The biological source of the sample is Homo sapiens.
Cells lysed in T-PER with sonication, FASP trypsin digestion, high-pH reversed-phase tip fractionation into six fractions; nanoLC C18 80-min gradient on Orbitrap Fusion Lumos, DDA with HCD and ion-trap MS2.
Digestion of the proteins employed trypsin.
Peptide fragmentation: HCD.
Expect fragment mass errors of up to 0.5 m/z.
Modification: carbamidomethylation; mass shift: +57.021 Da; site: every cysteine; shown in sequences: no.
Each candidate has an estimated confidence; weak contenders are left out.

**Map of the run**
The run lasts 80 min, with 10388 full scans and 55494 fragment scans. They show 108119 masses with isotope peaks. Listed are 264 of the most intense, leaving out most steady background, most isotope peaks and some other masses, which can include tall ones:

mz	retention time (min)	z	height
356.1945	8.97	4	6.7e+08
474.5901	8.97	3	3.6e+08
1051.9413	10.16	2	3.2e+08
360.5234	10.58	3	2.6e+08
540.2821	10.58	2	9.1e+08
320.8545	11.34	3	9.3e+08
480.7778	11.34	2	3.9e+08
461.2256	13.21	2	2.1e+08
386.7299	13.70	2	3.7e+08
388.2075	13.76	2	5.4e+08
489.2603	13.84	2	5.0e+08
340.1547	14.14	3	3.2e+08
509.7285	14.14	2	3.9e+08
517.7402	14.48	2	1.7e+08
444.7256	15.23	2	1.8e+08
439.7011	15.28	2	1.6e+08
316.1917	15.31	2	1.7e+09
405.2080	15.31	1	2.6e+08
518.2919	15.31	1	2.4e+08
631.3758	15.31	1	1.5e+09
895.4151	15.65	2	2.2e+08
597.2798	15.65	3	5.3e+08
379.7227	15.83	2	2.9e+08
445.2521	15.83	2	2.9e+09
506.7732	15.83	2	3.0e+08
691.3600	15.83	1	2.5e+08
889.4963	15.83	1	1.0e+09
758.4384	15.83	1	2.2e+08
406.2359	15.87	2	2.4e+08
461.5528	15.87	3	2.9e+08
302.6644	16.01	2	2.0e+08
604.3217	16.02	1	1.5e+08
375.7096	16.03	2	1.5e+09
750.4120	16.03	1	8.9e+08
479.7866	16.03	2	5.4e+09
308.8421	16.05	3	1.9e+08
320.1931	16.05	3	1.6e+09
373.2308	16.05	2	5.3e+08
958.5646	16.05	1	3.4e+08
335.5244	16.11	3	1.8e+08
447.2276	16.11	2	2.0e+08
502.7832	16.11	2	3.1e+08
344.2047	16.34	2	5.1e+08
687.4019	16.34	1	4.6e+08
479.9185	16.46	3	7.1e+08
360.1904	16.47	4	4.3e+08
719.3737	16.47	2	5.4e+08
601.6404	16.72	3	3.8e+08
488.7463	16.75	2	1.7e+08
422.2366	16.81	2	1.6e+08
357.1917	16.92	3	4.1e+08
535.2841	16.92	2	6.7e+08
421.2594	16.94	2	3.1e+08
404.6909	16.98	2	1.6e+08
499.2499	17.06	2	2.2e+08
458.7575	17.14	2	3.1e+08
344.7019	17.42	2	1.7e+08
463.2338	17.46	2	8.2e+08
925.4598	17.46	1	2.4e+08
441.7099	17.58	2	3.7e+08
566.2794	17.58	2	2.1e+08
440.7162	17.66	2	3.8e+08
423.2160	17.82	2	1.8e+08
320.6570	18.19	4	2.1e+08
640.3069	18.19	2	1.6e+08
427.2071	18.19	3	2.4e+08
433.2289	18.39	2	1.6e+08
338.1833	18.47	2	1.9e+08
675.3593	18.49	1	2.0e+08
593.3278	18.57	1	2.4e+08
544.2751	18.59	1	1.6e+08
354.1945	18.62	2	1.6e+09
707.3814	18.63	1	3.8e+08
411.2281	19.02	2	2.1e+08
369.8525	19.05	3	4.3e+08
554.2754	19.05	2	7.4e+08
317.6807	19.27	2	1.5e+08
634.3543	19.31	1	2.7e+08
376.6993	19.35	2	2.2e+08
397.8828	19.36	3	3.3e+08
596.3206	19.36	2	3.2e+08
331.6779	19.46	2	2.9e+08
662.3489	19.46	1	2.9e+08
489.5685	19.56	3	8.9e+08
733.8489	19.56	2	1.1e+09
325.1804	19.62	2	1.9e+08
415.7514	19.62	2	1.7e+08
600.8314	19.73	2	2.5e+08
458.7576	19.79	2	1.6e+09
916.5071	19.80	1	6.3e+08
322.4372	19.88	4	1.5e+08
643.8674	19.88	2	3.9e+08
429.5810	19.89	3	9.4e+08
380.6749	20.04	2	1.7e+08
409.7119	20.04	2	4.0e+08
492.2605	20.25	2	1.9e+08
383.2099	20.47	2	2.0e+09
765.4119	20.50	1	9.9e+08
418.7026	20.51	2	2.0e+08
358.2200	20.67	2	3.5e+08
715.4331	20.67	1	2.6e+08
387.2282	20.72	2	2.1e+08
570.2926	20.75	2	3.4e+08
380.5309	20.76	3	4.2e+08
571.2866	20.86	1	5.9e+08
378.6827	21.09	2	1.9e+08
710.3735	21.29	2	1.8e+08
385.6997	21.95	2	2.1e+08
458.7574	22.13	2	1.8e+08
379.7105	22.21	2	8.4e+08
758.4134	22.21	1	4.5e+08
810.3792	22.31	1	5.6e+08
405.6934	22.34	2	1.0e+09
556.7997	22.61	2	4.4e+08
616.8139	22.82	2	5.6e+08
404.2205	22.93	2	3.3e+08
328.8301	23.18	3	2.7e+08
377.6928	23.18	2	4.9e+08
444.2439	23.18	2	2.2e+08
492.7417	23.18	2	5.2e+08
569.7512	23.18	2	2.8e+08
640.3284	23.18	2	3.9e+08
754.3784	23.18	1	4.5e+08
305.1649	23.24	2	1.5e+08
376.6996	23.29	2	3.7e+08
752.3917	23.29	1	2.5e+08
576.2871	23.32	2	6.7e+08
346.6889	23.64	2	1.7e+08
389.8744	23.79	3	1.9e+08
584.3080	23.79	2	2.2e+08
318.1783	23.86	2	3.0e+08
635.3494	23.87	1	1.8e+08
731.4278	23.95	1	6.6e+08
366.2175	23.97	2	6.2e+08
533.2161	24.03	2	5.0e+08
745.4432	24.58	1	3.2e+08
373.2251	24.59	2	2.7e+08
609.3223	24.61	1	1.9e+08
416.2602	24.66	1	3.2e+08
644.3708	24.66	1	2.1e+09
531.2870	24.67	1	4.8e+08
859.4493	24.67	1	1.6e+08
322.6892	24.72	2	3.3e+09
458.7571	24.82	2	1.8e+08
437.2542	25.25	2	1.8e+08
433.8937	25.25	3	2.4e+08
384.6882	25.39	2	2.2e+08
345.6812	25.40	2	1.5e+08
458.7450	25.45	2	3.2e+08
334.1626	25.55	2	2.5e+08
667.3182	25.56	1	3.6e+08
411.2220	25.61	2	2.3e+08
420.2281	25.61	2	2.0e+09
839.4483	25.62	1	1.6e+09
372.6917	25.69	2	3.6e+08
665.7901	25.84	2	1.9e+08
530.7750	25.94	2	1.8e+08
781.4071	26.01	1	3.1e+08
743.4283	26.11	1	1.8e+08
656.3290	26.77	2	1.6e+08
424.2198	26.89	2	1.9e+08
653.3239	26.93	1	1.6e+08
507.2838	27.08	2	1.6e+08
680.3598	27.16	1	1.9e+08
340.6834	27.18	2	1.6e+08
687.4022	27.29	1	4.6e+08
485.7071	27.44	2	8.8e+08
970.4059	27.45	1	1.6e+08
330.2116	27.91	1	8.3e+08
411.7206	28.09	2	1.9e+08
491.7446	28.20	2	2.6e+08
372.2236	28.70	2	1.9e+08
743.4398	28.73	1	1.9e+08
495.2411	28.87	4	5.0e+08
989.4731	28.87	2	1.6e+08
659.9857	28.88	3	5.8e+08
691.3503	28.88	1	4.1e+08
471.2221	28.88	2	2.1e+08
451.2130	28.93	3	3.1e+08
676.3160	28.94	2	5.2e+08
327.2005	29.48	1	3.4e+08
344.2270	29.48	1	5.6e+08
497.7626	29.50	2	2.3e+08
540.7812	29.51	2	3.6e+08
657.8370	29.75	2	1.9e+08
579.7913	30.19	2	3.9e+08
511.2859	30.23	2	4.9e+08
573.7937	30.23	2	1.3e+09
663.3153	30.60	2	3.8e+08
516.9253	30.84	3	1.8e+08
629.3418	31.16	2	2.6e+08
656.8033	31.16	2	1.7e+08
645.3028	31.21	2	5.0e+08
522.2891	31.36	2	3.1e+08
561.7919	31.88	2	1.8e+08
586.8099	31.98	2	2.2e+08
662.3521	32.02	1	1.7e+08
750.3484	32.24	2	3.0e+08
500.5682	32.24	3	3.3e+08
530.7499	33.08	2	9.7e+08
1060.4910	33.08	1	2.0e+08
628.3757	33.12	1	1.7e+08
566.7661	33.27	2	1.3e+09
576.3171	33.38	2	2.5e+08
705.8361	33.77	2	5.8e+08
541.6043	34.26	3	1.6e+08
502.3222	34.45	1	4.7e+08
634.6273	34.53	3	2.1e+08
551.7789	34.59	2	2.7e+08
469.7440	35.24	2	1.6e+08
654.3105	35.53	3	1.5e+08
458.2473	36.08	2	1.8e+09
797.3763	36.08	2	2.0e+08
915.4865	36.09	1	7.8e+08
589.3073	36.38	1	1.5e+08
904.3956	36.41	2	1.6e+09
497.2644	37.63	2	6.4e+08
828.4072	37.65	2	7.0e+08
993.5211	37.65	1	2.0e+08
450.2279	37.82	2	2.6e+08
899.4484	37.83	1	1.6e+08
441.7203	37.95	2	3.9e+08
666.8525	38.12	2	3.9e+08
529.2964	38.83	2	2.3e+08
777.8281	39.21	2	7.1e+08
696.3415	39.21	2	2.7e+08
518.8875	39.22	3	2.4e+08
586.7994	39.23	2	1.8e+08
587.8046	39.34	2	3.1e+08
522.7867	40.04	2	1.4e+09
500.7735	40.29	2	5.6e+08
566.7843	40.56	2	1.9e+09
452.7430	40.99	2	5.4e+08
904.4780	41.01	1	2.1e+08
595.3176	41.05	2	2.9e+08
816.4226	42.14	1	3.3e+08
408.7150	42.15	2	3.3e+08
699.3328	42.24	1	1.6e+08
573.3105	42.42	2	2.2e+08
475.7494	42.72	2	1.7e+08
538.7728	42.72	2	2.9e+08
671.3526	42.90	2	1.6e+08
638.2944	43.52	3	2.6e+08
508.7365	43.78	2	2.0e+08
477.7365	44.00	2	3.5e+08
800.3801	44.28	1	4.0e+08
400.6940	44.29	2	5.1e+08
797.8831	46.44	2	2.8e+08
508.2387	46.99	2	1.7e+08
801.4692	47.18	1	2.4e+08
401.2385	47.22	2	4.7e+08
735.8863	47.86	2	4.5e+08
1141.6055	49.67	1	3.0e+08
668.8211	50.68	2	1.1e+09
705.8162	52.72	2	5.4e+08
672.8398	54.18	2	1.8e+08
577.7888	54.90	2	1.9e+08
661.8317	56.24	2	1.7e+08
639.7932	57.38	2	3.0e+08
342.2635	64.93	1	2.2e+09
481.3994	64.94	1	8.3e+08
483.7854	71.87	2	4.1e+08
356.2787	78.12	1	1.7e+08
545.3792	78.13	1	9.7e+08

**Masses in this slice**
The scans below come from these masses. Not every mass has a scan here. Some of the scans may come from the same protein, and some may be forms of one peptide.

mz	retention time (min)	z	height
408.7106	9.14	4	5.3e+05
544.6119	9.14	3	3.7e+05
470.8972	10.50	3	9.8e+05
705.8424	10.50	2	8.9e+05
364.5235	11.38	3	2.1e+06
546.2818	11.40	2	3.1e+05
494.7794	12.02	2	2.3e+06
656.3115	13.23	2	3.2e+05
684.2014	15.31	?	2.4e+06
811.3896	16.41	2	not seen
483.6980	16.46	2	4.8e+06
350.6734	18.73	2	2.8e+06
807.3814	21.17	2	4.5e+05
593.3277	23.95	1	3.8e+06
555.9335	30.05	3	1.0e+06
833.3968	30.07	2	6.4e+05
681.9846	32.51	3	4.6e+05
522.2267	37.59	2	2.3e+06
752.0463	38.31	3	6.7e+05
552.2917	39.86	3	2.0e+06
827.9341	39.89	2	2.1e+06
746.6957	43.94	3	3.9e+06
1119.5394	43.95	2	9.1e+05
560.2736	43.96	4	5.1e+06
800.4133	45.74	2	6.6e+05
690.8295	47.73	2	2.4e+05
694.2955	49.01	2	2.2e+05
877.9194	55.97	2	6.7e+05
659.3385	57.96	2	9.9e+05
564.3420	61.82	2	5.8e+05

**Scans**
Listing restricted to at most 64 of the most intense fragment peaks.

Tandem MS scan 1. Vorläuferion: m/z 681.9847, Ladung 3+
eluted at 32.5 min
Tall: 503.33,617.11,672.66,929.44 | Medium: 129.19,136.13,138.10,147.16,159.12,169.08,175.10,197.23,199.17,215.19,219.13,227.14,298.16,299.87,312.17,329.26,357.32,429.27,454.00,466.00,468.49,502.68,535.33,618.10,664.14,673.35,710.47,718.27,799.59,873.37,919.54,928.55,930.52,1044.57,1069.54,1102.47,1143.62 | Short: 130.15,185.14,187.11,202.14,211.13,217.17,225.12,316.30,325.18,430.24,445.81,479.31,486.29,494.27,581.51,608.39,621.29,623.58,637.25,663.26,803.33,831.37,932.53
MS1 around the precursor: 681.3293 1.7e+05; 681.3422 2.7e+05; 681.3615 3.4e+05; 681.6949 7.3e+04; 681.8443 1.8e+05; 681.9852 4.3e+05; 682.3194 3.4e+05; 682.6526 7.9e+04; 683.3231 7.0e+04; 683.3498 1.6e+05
Peak annotations:
| m/z | ion |
|---|---|
| 147.16 | y1+ |
| 803.33 | y7+ |
| 932.53 | y8+ |
| 1069.54 | y9+ |
| 535.33 | y9++ |
| 799.59 | y13++ |
| 929.44 | y15++ |
| 187.11 | b2+ |
| 316.30 | b3+ |
| 621.29 | b10++ |
| 129.19 | y1-H2O+ |
| 169.08 | b2-H2O+ |
| 298.16 | b3-H2O+ |
| 429.27 | b4-H2O+ |
| 479.31 | b8-H2O++ |
| 159.12 | imm W |
Assignment: VSEMWNEVHEEKEQAAK (confidence 0.90)
From: Serine/threonine-protein phosphatase 2A activator (PTPA, Q15257)

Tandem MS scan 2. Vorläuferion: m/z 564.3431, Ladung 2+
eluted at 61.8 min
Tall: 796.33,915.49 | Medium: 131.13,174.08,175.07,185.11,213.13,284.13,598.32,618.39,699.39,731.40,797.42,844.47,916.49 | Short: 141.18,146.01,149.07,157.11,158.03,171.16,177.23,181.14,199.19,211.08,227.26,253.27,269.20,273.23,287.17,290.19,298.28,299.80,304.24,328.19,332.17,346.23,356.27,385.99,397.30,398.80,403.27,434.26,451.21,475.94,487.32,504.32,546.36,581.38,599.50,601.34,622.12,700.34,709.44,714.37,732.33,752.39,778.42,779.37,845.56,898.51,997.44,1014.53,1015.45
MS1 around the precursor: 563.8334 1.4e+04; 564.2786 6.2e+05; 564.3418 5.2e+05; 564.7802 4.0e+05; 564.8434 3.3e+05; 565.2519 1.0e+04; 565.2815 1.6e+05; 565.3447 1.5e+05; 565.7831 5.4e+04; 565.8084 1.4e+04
Peak annotations:
| m/z | ion |
|---|---|
| 175.07 | y1+ |
| 290.19 | y2+ |
| 403.27 | y3+ |
| 504.32 | y4+ |
| 618.39 | y5+ |
| 731.40 | y6+ |
| 844.47 | y7+ |
| 915.49 | y8+ |
| 1014.53 | y9+ |
| 213.13 | b2+ |
| 284.13 | b3+ |
| 397.30 | b4+ |
| 157.11 | y1-H2O+ |
| 487.32 | y4-NH3+ |
| 601.34 | y5-NH3+ |
| 714.37 | y6-NH3+ |
| 898.51 | y8-NH3+ |
| 997.44 | y9-NH3+ |
| 185.11 | a2+ |
| 732.33 | y6+ 13C |
| 845.56 | y7+ 13C |
| 916.49 | y8+ 13C |
| 1015.45 | y9+ 13C |
Assignment: LVALLNTLDR (confidence 0.99)
From: Serine/threonine-protein phosphatase 2A activator (PTPA, Q15257)

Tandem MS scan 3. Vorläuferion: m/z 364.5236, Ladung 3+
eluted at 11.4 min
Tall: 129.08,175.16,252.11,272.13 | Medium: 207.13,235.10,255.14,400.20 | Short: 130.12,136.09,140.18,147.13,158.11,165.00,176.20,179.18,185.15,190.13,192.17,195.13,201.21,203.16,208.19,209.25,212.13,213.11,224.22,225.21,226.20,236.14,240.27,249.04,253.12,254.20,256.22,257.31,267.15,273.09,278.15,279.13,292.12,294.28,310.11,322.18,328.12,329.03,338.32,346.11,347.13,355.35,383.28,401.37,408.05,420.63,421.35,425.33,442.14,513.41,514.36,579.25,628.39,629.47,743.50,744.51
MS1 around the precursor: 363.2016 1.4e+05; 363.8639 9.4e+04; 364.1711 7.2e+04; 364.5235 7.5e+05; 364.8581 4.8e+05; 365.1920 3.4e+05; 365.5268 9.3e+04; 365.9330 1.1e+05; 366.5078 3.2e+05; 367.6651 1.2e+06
Peak annotations:
| m/z | ion |
|---|---|
| 175.16 | y1+ |
| 272.13 | y2+ |
| 400.20 | y3+ |
| 513.41 | y4+ |
| 257.31 | y4++ |
| 628.39 | y5+ |
| 743.50 | y6+ |
| 252.11 | b2+ |
| 579.25 | b5+ |
| 347.13 | b6++ |
| 158.11 | y1-NH3+ |
| 255.14 | y2-NH3+ |
| 383.28 | y3-NH3+ |
| 235.10 | b2-NH3+ |
| 401.37 | y3+ 13C |
| 514.36 | y4+ 13C |
| 629.47 | y5+ 13C |
| 744.51 | y6+ 13C |
Assignment: HNPDDIKPR (confidence 0.99)
From: Protein CASC3 (CASC3, O15234)

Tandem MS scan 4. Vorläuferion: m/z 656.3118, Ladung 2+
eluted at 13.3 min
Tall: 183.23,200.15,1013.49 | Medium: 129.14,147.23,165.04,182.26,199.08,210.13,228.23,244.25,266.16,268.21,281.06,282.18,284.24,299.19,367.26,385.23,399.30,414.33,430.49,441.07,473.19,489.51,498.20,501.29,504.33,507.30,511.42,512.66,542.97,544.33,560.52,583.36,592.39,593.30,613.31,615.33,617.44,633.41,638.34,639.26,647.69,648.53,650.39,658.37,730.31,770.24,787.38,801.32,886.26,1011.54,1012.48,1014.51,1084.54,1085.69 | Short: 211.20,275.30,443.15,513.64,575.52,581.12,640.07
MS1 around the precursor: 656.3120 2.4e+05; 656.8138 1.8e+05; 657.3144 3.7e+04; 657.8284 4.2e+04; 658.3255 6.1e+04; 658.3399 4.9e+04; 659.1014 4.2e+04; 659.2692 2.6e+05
Peak annotations:
| m/z | ion |
|---|---|
| 147.23 | y1+ |
| 284.24 | y2+ |
| 399.30 | y3+ |
| 650.39 | y5+ |
| 787.38 | y6+ |
| 1013.49 | y8+ |
| 1084.54 | y9+ |
| 542.97 | y9++ |
| 592.39 | y10++ |
| 228.23 | b2+ |
| 299.19 | b3+ |
| 129.14 | y1-H2O+ |
| 266.16 | y2-H2O+ |
| 210.13 | b2-H2O+ |
| 1011.54 | b9-NH3+ |
| 200.15 | a2+ |
| 507.30 | y8++ or b5-H2O+ |
| 583.36 | b10++ or y10-H2O++ |
| 647.69 | prec-H2O++ |
| 1014.51 | y8+ 13C |
| 1085.69 | y9+ 13C |
Assignment: QVAPEHHNDHK (confidence 0.99)
From: Cytoplasmic aconitate hydratase (ACO1, P21399)

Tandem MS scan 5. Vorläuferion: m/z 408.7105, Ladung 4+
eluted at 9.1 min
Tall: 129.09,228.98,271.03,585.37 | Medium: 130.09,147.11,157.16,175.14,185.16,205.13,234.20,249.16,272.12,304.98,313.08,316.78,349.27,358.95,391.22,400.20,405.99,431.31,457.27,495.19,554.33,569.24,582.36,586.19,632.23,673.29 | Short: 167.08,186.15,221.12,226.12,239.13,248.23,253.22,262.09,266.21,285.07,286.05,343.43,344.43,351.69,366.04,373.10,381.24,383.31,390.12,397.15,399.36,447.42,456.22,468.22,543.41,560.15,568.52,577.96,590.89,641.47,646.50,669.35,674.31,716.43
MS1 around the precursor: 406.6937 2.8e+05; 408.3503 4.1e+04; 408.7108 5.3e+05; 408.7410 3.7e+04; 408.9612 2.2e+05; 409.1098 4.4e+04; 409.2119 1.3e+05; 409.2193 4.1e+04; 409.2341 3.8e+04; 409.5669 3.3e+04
Peak annotations:
| m/z | ion |
|---|---|
| 175.14 | y1+ |
| 272.12 | y2+ |
| 400.20 | y3+ |
| 457.27 | y4+ |
| 673.29 | y6+ |
| 271.03 | y7+++ |
| 456.22 | y8++ |
| 577.96 | y10++ |
| 646.50 | y11++ |
| 157.16 | y1-H2O+ |
| 185.16 | a2+ |
| 674.31 | y6+ 13C |
Assignment: VIQHQDTHSEGKPR (confidence 0.99)
From: Zinc finger protein 584 (ZNF584, Q8IVC4)

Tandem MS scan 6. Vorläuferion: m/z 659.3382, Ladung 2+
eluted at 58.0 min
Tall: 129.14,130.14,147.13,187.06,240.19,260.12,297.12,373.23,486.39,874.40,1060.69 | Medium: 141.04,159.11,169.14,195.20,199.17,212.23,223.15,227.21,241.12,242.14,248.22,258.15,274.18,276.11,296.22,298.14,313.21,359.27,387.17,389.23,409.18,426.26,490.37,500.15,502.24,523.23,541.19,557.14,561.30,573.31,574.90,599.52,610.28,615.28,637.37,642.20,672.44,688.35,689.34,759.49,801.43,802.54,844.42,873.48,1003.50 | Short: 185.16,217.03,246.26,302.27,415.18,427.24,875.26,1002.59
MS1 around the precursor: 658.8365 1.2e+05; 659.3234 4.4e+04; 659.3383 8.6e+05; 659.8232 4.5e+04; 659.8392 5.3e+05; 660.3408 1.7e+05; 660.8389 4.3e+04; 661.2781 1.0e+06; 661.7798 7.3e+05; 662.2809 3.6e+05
Peak annotations:
| m/z | ion |
|---|---|
| 147.13 | y1+ |
| 260.12 | y2+ |
| 373.23 | y3+ |
| 486.39 | y4+ |
| 599.52 | y5+ |
| 759.49 | y6+ |
| 874.40 | y7+ |
| 1003.50 | y8+ |
| 502.24 | y8++ |
| 1060.69 | y9+ |
| 258.15 | b2+ |
| 129.14 | y1-H2O+ |
| 240.19 | b2-H2O+ |
| 297.12 | b3-H2O+ |
| 426.26 | b4-H2O+ |
| 541.19 | b5-H2O+ |
| 875.26 | y7+ 13C |
Assignment: EQGEDCLLLLK (confidence 0.99)
From: Kinetochore-associated protein 1 (KNTC1, P50748)

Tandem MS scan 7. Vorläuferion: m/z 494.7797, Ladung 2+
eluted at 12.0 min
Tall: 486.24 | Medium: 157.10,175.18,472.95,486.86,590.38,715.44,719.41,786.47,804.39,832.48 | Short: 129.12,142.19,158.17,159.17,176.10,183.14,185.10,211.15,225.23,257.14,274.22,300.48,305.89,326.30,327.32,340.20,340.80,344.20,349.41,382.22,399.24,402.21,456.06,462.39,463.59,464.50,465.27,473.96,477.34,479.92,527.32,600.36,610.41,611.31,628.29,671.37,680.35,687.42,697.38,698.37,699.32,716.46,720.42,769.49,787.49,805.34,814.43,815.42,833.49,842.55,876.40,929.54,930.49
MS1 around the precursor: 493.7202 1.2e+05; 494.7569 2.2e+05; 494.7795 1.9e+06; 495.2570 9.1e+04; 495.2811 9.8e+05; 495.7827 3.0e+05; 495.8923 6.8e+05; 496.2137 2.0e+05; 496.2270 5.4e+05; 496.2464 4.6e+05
Peak annotations:
| m/z | ion |
|---|---|
| 175.18 | y1+ |
| 274.22 | y2+ |
| 462.39 | y4+ |
| 590.38 | y5+ |
| 719.41 | y6+ |
| 832.48 | y7+ |
| 399.24 | b3+ |
| 527.32 | b4+ |
| 628.29 | b5+ |
| 715.44 | b6+ |
| 814.43 | b7+ |
| 157.10 | y1-H2O+ |
| 257.14 | y2-NH3+ |
| 344.20 | y3-NH3+ |
| 382.22 | b3-NH3+ |
| 610.41 | b5-H2O+ |
| 611.31 | b5-NH3+ |
| 697.38 | b6-H2O+ |
| 698.37 | b6-NH3+ |
| 129.12 | a1+ |
| 600.36 | a5+ |
| 687.42 | a6+ |
| 786.47 | a7+ |
| 486.24 | prec-H2O++ |
| 463.59 | y4+ 13C |
| 699.32 | b6-NH3+ 13C |
| 716.46 | b6+ 13C |
| 720.42 | y6+ 13C |
| 833.49 | y7+ 13C |
Assignment: RLEQTSVR (confidence 0.99)
From: Protein CASC3 (CASC3, O15234)

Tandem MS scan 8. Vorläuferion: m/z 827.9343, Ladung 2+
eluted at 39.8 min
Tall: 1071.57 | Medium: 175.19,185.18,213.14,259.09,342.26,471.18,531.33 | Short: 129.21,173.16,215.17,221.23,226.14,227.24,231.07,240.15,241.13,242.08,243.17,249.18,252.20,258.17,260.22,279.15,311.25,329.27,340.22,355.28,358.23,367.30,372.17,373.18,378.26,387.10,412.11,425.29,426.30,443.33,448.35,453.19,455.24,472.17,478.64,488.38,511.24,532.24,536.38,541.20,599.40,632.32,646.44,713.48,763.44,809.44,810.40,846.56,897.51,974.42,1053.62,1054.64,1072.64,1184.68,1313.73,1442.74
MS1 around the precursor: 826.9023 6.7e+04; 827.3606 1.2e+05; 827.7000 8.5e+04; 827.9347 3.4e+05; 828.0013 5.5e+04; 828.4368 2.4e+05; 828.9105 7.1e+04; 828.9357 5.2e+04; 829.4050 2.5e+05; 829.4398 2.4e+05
Peak annotations:
| m/z | ion |
|---|---|
| 175.19 | y1+ |
| 531.33 | y4+ |
| 646.44 | y5+ |
| 846.56 | y7+ |
| 974.42 | y8+ |
| 1071.57 | y9+ |
| 536.38 | y9++ |
| 1184.68 | y10+ |
| 1313.73 | y11+ |
| 1442.74 | y12+ |
| 213.14 | b2+ |
| 342.26 | b3+ |
| 471.18 | b4+ |
| 809.44 | b7+ |
| 1053.62 | y9-H2O+ |
| 453.19 | b4-H2O+ |
| 185.18 | a2+ |
| 443.33 | a4+ |
| 472.17 | b4+ 13C |
| 532.24 | y4+ 13C |
| 1072.64 | y9+ 13C |
Assignment: VIEEIPQAEDKLDR (confidence 0.99)
From: Tumor necrosis factor receptor superfamily member 21 (TNFRSF21, O75509)

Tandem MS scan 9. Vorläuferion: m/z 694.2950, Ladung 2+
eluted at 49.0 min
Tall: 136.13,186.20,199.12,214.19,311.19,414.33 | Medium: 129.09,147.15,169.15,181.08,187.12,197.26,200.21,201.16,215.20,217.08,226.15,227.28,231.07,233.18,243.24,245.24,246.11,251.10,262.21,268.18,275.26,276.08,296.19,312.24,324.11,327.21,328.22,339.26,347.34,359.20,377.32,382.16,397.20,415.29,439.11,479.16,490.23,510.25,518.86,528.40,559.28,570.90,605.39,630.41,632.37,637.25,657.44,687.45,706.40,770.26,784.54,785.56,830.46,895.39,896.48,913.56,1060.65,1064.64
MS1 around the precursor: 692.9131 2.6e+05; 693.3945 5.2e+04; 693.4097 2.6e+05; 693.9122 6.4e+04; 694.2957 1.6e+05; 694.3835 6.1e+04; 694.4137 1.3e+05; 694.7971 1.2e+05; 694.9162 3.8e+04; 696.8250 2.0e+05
Peak annotations:
| m/z | ion |
|---|---|
| 147.15 | y1+ |
| 262.21 | y2+ |
| 377.32 | y3+ |
| 490.23 | y4+ |
| 605.39 | y5+ |
| 706.40 | y6+ |
| 1064.64 | y9+ |
| 324.11 | b2+ |
| 129.09 | y1-H2O+ |
| 245.24 | y2-NH3+ |
| 359.20 | y3-H2O+ |
| 296.19 | a2+ |
Assignment: YCMNITDIDDK (confidence 0.90)
From: Cysteine--tRNA ligase, cytoplasmic (CARS1, P49589)

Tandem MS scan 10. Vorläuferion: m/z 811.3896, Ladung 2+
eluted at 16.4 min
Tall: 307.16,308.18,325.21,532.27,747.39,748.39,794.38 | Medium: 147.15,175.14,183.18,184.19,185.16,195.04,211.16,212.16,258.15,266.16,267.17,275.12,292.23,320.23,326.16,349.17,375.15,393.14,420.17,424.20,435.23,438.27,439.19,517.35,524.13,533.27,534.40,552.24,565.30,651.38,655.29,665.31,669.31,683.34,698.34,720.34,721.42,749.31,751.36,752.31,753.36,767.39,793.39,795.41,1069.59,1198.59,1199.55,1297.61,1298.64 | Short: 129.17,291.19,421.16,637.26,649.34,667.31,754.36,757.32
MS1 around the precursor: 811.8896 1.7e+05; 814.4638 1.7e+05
Peak annotations:
| m/z | ion |
|---|---|
| 147.15 | y1+ |
| 275.12 | y2+ |
| 435.23 | y3+ |
| 532.27 | y4+ |
| 669.31 | y5+ |
| 1069.59 | y9+ |
| 1198.59 | y10+ |
| 1297.61 | y11+ |
| 212.16 | b2+ |
| 325.21 | b3+ |
| 424.20 | b4+ |
| 667.31 | b6+ |
| 129.17 | y1-H2O+ |
| 258.15 | y2-NH3+ |
| 651.38 | y5-H2O+ |
| 753.36 | y6-NH3+ |
| 195.04 | b2-NH3+ |
| 307.16 | b3-H2O+ |
| 308.18 | b3-NH3+ |
| 649.34 | b6-H2O+ or y11++ |
| 533.27 | y4+ 13C |
| 754.36 | y6-NH3+ 13C |
| 1199.55 | y10+ 13C |
| 1298.64 | y11+ 13C |
Assignment: NPIVENGQTHPCQK (confidence 0.99)
From: Transportin-3 (TNPO3, Q9Y5L0)

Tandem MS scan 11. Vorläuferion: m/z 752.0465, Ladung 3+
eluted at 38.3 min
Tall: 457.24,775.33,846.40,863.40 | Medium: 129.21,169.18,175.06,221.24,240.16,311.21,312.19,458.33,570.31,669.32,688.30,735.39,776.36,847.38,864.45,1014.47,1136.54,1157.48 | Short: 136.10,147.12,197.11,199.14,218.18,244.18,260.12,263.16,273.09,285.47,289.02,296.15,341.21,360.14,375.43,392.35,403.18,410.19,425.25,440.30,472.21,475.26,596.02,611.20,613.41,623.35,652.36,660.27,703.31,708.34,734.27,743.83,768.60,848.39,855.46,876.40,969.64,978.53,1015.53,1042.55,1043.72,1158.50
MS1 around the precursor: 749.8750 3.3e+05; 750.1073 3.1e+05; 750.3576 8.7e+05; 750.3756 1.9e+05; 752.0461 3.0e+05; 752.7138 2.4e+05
Peak annotations:
| m/z | ion |
|---|---|
| 147.12 | y1+ |
| 218.18 | y2+ |
| 289.02 | y3+ |
| 360.14 | y4+ |
| 457.24 | y5+ |
| 570.31 | y6+ |
| 669.32 | y7+ |
| 768.60 | y8+ |
| 855.46 | y9+ |
| 969.64 | y10+ |
| 244.18 | b2+ |
| 660.27 | b6+ |
| 775.33 | b7+ |
| 846.40 | b8+ |
| 472.21 | b9++ |
| 1042.55 | b10+ |
| 1157.48 | b11+ |
| 743.83 | b14++ |
| 652.36 | y7-NH3+ |
| 1014.47 | a10+ |
| 458.33 | y5+ 13C |
| 776.36 | b7+ 13C |
| 847.38 | b8+ 13C |
| 1043.72 | b10+ 13C |
| 1158.50 | b11+ 13C |
Assignment: SREESADAPVDQNSVVIPAAAK (confidence 0.99)
From: A-kinase anchor protein 13 (AKAP13, Q12802)

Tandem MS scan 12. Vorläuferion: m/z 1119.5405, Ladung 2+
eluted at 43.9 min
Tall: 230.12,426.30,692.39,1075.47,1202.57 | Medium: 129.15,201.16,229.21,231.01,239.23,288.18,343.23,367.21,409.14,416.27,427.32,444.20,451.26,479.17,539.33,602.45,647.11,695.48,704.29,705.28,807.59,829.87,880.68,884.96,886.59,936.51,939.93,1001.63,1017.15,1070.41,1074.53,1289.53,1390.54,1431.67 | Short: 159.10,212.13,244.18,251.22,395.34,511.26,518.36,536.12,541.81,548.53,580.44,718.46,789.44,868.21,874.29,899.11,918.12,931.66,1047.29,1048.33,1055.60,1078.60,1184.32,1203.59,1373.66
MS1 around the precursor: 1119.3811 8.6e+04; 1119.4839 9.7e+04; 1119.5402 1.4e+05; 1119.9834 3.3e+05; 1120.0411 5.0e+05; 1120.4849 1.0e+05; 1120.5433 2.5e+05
Peak annotations:
| m/z | ion |
|---|---|
| 416.27 | y3+ |
| 692.39 | y5+ |
| 936.51 | y7+ |
| 1202.57 | y9+ |
| 829.87 | y14++ |
| 880.68 | y15++ |
| 229.21 | b2+ |
| 479.17 | b4+ |
| 580.44 | b5+ |
| 129.15 | y1-H2O+ |
| 718.46 | b7-H2O+ |
| 201.16 | a2+ |
| 451.26 | a4+ |
| 789.44 | b8-H2O+ or y6-H2O+ |
| 807.59 | y6+ or b8+ |
| 1431.67 | y11+ or b13+ |
| 1203.59 | y9+ 13C |
Assignment: DLIHTGVANDHEEDFELRK (confidence 0.99)
From: Transportin-3 (TNPO3, Q9Y5L0)

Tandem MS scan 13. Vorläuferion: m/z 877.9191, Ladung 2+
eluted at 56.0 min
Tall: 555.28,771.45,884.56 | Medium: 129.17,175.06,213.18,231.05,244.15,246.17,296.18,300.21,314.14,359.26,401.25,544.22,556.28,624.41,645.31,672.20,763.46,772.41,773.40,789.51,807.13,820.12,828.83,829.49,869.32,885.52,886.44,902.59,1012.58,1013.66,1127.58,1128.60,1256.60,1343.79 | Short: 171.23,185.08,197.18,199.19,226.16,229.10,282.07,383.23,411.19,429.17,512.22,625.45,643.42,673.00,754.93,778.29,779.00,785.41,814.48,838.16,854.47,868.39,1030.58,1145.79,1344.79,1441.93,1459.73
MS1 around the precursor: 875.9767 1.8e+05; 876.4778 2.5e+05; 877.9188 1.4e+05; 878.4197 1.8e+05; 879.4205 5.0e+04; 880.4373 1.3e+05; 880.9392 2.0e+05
Peak annotations:
| m/z | ion |
|---|---|
| 175.06 | y1+ |
| 246.17 | y2+ |
| 359.26 | y3+ |
| 555.28 | y5+ |
| 779.00 | y13++ |
| 199.19 | b2+ |
| 314.14 | b3+ |
| 401.25 | b4+ |
| 645.31 | b6+ |
| 886.44 | b8+ |
| 229.10 | y2-NH3+ |
| 624.41 | y6-H3PO4+ |
| 771.45 | y7-H3PO4+ |
| 884.56 | y8-H3PO4+ |
| 1012.58 | y9-H3PO4+ |
| 1127.58 | y10-H3PO4+ |
| 1343.79 | y12-H3PO4+ |
| 296.18 | b3-H2O+ |
| 383.23 | b4-H2O+ |
| 512.22 | b5-H2O+ |
| 868.39 | b8-H2O+ |
| 556.28 | y5+ 13C |
| 625.45 | y6-H3PO4+ 13C |
| 772.41 | y7-H3PO4+ 13C |
| 885.52 | y8-H3PO4+ 13C |
| 1013.66 | y9-H3PO4+ 13C |
| 1128.60 | y10-H3PO4+ 13C |
| 1344.79 | y12-H3PO4+ 13C |
Assignment: TPDSEDKLFS[Phospho]PVIAR (confidence 0.98)
From: DENN domain-containing protein 4C (DENND4C, Q5VZ89)

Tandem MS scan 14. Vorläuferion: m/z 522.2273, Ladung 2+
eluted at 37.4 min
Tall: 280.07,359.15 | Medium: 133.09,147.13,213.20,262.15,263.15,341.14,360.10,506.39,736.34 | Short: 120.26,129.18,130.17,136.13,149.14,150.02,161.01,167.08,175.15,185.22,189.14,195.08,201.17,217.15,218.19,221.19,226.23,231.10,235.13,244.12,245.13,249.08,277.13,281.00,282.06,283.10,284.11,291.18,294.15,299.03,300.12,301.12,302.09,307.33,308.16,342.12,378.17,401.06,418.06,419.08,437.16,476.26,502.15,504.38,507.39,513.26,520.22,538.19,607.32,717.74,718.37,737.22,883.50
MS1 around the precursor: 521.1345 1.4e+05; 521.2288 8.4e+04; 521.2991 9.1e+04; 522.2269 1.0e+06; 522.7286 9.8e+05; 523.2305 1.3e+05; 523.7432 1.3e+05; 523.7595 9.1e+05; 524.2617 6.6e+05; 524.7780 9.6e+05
Peak annotations:
| m/z | ion |
|---|---|
| 147.13 | y1+ |
| 262.15 | y2+ |
| 359.15 | y3+ |
| 506.39 | y4+ |
| 607.32 | y5+ |
| 736.34 | y6+ |
| 883.50 | y7+ |
| 308.16 | b2+ |
| 437.16 | b3+ |
| 538.19 | b4+ |
| 129.18 | y1-H2O+ |
| 244.12 | y2-H2O+ |
| 341.14 | y3-H2O+ |
| 718.37 | y6-H2O+ |
| 419.08 | b3-H2O+ |
| 520.22 | b4-H2O+ |
| 133.09 | a1+ |
| 280.07 | a2+ |
| 513.26 | prec-H2O++ |
| 120.26 | imm F |
| 360.10 | y3+ 13C |
| 507.39 | y4+ 13C |
| 737.22 | y6+ 13C |
Assignment: CFETFPDK (confidence 0.99)
From: Glycogen phosphorylase, brain form (PYGB, P11216)

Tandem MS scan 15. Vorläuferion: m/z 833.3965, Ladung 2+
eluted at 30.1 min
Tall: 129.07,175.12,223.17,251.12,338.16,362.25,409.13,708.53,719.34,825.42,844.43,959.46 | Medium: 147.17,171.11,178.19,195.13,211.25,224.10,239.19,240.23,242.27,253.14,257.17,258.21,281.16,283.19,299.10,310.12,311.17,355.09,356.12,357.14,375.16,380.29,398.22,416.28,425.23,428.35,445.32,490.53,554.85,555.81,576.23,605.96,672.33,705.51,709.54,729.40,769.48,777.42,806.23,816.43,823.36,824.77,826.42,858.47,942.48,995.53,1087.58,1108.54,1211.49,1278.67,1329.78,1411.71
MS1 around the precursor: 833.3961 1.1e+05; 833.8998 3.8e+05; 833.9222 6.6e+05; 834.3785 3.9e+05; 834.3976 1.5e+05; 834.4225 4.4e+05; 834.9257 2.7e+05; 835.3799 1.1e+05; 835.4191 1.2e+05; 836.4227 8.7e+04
Peak annotations:
| m/z | ion |
|---|---|
| 147.17 | y1+ |
| 445.32 | y4+ |
| 708.53 | y12++ |
| 251.12 | b2+ |
| 380.29 | b3+ |
| 777.42 | b6+ |
| 1108.54 | b9+ |
| 554.85 | b9++ |
| 1278.67 | b11+ |
| 129.07 | y1-H2O+ |
| 257.17 | y2-H2O+ |
| 428.35 | y4-NH3+ |
| 362.25 | b3-H2O+ |
| 223.17 | a2+ |
| 824.77 | prec-H2O++ |
Assignment: HIEHMESDELGLQK (confidence 0.99)
From: E3 ubiquitin-protein ligase BRE1B (RNF40, O75150)

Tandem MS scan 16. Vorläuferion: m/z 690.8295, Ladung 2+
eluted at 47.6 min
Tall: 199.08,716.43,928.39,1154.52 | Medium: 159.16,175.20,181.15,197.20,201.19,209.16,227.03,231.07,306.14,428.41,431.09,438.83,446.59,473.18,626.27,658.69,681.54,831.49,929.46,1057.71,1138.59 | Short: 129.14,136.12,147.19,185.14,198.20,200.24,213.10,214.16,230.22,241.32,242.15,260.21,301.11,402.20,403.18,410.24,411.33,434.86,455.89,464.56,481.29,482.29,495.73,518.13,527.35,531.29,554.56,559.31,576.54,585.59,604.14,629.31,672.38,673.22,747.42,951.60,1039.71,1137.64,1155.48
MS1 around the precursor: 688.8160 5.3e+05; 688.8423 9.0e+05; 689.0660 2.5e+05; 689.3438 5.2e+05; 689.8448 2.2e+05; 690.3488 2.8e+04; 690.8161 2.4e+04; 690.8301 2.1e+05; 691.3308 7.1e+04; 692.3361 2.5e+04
Peak annotations:
| m/z | ion |
|---|---|
| 175.20 | y1+ |
| 402.20 | y4+ |
| 473.18 | y5+ |
| 716.43 | y7+ |
| 831.49 | y8+ |
| 928.39 | y9+ |
| 1057.71 | y10+ |
| 1154.52 | y11+ |
| 626.27 | y12++ |
| 227.03 | b2+ |
| 209.16 | b2-H2O+ |
| 306.14 | b3-H2O+ |
| 199.08 | a2+ |
| 159.16 | imm W |
| 929.46 | y9+ 13C |
| 1155.48 | y11+ 13C |
Assignment: EPPEPDGWAGGLR (confidence 0.99)
From: OTU domain-containing protein 7B (OTUD7B, Q6GQQ9)

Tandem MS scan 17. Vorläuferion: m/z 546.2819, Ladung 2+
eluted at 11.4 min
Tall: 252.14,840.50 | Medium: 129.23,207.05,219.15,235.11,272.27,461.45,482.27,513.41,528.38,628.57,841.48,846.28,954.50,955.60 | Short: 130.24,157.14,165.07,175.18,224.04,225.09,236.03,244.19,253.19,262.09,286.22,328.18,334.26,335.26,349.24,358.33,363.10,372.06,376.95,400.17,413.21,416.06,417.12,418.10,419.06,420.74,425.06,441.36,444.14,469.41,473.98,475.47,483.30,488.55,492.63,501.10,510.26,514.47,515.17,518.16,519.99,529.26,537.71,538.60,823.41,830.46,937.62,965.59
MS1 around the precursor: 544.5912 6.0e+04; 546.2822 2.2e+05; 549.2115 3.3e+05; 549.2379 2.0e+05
The same neutral mass as scan 3, in a different charge state and at about the same time. Shared peaks include that scan's b2+, y1+, y2+, y4+ and y5+.
Peak annotations:
| m/z | ion |
|---|---|
| 175.18 | y1+ |
| 272.27 | y2+ |
| 513.41 | y4+ |
| 628.57 | y5+ |
| 840.50 | y7+ |
| 420.74 | y7++ |
| 954.50 | y8+ |
| 252.14 | b2+ |
| 349.24 | b3+ |
| 157.14 | y1-H2O+ |
| 235.11 | b2-NH3+ |
| 514.47 | y4+ 13C |
| 841.48 | y7+ 13C |
Assignment: HNPDDIKPR (confidence 0.99)
From: Protein CASC3 (CASC3, O15234)

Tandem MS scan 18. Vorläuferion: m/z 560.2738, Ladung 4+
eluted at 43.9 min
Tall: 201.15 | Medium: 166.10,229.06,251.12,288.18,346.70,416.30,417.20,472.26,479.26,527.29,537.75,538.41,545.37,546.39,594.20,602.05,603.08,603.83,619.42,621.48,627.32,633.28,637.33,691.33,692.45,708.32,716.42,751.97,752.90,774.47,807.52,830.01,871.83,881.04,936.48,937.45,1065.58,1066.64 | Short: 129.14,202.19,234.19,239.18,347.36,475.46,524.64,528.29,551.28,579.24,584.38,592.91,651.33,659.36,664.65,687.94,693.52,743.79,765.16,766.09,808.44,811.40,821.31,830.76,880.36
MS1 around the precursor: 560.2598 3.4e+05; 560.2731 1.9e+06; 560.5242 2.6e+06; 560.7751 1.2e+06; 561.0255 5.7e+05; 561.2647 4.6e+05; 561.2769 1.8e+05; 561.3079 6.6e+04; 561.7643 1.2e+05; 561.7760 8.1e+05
The same neutral mass as scan 12, in a different charge state and at about the same time. Recurring here: scan 12's b2+, b4+, y3+, y5+, y7+, y14++ and y15++.
Peak annotations:
| m/z | ion |
|---|---|
| 416.30 | y3+ |
| 545.37 | y4+ |
| 692.45 | y5+ |
| 346.70 | y5++ |
| 936.48 | y7+ |
| 1065.58 | y8+ |
| 602.05 | y9++ |
| 659.36 | y10++ |
| 751.97 | y12++ |
| 830.01 | y14++ |
| 880.36 | y15++ |
| 229.06 | b2+ |
| 479.26 | b4+ |
| 637.33 | b6+ |
| 129.14 | y1-H2O+ |
| 201.15 | a2+ |
| 716.42 | y11++ or b13++ |
| 807.52 | y6+ or b8+ |
| 546.39 | y4+ 13C |
| 693.52 | y5+ 13C |
| 1066.64 | y8+ 13C |
Assignment: DLIHTGVANDHEEDFELRK (confidence 0.99)
From: Transportin-3 (TNPO3, Q9Y5L0)

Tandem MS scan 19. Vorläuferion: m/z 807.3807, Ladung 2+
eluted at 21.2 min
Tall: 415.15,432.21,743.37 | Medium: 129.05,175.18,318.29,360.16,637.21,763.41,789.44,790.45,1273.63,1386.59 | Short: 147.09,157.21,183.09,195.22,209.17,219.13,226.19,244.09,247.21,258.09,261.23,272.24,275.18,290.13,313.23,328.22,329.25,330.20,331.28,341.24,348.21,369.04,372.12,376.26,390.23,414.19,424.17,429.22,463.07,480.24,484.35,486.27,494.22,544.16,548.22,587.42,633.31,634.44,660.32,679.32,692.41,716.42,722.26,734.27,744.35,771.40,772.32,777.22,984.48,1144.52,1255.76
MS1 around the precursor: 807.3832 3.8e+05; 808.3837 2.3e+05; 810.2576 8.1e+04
Peak annotations:
| m/z | ion |
|---|---|
| 175.18 | y1+ |
| 360.16 | y3+ |
| 633.31 | y6+ |
| 734.27 | y7+ |
| 984.48 | y9+ |
| 1144.52 | y10+ |
| 1273.63 | y11+ |
| 637.21 | y11++ |
| 1386.59 | y12+ |
| 743.37 | y13++ |
| 341.24 | b3+ |
| 157.21 | y1-H2O+ |
| 716.42 | y7-H2O+ |
| 313.23 | a3+ |
| 634.44 | y6+ 13C |
Assignment: KVIECSYTSADGQR (confidence 0.99)
From: 7-dehydrocholesterol reductase (DHCR7, Q9UBM7)

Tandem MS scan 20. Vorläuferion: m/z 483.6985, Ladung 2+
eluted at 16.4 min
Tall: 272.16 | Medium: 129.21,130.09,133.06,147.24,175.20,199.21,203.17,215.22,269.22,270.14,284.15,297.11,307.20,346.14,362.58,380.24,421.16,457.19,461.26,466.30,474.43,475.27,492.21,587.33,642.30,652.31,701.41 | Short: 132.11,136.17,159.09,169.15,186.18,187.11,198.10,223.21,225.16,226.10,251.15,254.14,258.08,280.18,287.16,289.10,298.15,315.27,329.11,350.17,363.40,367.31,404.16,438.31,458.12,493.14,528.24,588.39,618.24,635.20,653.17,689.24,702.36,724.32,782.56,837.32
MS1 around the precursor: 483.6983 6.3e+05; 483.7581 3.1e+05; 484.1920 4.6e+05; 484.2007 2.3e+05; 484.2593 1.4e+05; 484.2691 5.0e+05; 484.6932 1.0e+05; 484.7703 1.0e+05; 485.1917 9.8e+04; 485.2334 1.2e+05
Peak annotations:
| m/z | ion |
|---|---|
| 147.24 | y1+ |
| 307.20 | y2+ |
| 421.16 | y3+ |
| 492.21 | y4+ |
| 652.31 | y5+ |
| 315.27 | b2+ |
| 129.21 | y1-H2O+ |
| 289.10 | y2-H2O+ |
| 297.11 | b2-H2O+ |
| 457.19 | b3-H2O+ |
| 528.24 | b4-H2O+ |
| 642.30 | b5-H2O+ |
| 287.16 | a2+ |
| 474.43 | prec-H2O++ |
| 159.09 | imm W |
| 493.14 | y4+ 13C |
| 653.17 | y5+ 13C |
Assignment: QWCANCK (confidence 0.99)
From: MYND-type zinc finger-containing chromatin reader ZMYND8 (ZMYND8, Q9ULU4)

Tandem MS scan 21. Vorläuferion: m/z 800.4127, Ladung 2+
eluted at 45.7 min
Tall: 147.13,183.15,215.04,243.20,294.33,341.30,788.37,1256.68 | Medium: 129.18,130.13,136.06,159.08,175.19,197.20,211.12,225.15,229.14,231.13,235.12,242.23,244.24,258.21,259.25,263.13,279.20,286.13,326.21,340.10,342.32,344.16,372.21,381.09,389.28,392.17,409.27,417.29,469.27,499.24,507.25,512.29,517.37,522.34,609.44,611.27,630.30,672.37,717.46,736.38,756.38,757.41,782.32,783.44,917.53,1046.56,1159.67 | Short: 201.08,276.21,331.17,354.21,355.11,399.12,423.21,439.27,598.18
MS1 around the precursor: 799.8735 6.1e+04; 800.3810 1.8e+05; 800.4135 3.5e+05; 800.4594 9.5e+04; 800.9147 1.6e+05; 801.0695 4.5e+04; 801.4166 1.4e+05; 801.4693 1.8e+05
Peak annotations:
| m/z | ion |
|---|---|
| 147.13 | y1+ |
| 389.28 | y3+ |
| 517.37 | y4+ |
| 630.30 | y5+ |
| 717.46 | y6+ |
| 788.37 | y7+ |
| 917.53 | y8+ |
| 1046.56 | y9+ |
| 1159.67 | y10+ |
| 1256.68 | y11+ |
| 243.20 | b2+ |
| 344.16 | b3+ |
| 129.18 | y1-H2O+ |
| 258.21 | y2-NH3+ |
| 372.21 | y3-NH3+ |
| 499.24 | y4-H2O+ |
| 225.15 | b2-H2O+ |
| 326.21 | b3-H2O+ |
| 423.21 | b4-H2O+ |
Assignment: ELTPLEEASLQNQK (confidence 0.99)
From: VPS9 domain-containing protein 1 (VPS9D1, Q9Y2B5)

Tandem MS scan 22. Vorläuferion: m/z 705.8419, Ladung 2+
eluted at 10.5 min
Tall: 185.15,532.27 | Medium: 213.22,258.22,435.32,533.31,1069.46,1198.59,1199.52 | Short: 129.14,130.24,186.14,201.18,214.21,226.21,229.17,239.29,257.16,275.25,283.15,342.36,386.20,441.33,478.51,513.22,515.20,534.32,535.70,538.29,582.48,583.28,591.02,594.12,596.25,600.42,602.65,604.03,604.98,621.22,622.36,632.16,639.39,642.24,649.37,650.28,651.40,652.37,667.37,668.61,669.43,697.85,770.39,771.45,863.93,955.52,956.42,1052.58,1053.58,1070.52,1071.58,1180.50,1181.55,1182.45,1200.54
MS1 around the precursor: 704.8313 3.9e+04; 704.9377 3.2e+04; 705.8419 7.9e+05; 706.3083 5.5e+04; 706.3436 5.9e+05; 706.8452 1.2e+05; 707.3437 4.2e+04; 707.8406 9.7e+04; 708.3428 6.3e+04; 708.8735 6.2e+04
Compared with scan 10, this peptide measures about 211.10 Da lighter. Shared peaks include that scan's y2+, y3+, y4+, y5+, y9+ and y10+. Moved by the same mass: that scan's b4+ to 213.22 (b2+ here).
Peak annotations:
| m/z | ion |
|---|---|
| 275.25 | y2+ |
| 435.32 | y3+ |
| 532.27 | y4+ |
| 669.43 | y5+ |
| 770.39 | y6+ |
| 955.52 | y8+ |
| 478.51 | y8++ |
| 1069.46 | y9+ |
| 1198.59 | y10+ |
| 649.37 | y11++ |
| 213.22 | b2+ |
| 342.36 | b3+ |
| 513.22 | b5+ |
| 129.14 | y1-H2O+ |
| 257.16 | y2-H2O+ |
| 258.22 | y2-NH3+ |
| 515.20 | y4-NH3+ |
| 651.40 | y5-H2O+ |
| 1052.58 | y9-NH3+ |
| 1180.50 | y10-H2O+ |
| 1181.55 | y10-NH3+ |
| 591.02 | y10-H2O++ |
| 185.15 | a2+ |
| 533.31 | y4+ 13C |
| 771.45 | y6+ 13C |
| 1053.58 | y9-NH3+ 13C |
| 1070.52 | y9+ 13C |
| 1182.45 | y10-NH3+ 13C |
| 1199.52 | y10+ 13C |
Assignment: IVENGQTHPCQK (confidence 0.99)
From: Transportin-3 (TNPO3, Q9Y5L0)

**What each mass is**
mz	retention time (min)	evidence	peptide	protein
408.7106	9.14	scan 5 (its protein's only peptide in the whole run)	VIQHQDTHSEGKPR	ZNF584 (rests on one peptide)
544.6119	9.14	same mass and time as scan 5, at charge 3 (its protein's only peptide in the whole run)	VIQHQDTHSEGKPR	ZNF584 (rests on one peptide)
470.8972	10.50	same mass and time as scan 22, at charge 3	IVENGQTHPCQK	TNPO3
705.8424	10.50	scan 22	IVENGQTHPCQK	TNPO3
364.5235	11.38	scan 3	HNPDDIKPR	CASC3
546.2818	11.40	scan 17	HNPDDIKPR	CASC3
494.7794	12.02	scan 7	RLEQTSVR	CASC3
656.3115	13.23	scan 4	QVAPEHHNDHK	ACO1
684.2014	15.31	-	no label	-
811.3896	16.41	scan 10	NPIVENGQTHPCQK	TNPO3
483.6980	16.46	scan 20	QWCANCK	ZMYND8
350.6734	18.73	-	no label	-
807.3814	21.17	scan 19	KVIECSYTSADGQR	DHCR7
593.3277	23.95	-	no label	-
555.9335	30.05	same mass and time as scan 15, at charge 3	HIEHMESDELGLQK	RNF40
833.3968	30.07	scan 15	HIEHMESDELGLQK	RNF40
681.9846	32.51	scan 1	VSEMWNEVHEEKEQAAK	PTPA
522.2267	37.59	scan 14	CFETFPDK	PYGB
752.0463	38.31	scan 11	SREESADAPVDQNSVVIPAAAK	AKAP13
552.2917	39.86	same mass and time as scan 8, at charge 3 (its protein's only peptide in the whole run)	VIEEIPQAEDKLDR	TNFRSF21 (rests on one peptide)
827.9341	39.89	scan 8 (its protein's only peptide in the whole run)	VIEEIPQAEDKLDR	TNFRSF21 (rests on one peptide)
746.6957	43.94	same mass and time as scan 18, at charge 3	DLIHTGVANDHEEDFELRK	TNPO3
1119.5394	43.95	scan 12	DLIHTGVANDHEEDFELRK	TNPO3
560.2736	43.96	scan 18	DLIHTGVANDHEEDFELRK	TNPO3
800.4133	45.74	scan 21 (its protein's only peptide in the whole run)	ELTPLEEASLQNQK	VPS9D1 (rests on one peptide)
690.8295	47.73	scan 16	EPPEPDGWAGGLR	OTUD7B
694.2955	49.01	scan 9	YCMNITDIDDK	CARS1
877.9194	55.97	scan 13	TPDSEDKLFS[Phospho]PVIAR	DENND4C
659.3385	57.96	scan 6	EQGEDCLLLLK	KNTC1
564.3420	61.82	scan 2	LVALLNTLDR	PTPA

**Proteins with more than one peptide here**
- Scans 1 and 2: 2 peptides of Serine/threonine-protein phosphatase 2A activator (PTPA, Q15257). These scans cover residues 70-86 and 112-121 of its 358 residues.
- Scans 3, 7 and 17: 2 peptides of Protein CASC3 (CASC3, O15234). These scans cover residues 248-256 and 353-360 of its 703 residues.
- Scans 10, 12, 18 and 22: 3 peptides of Transportin-3 (TNPO3, Q9Y5L0). These scans cover residues 623-636 and 801-819 of its 923 residues.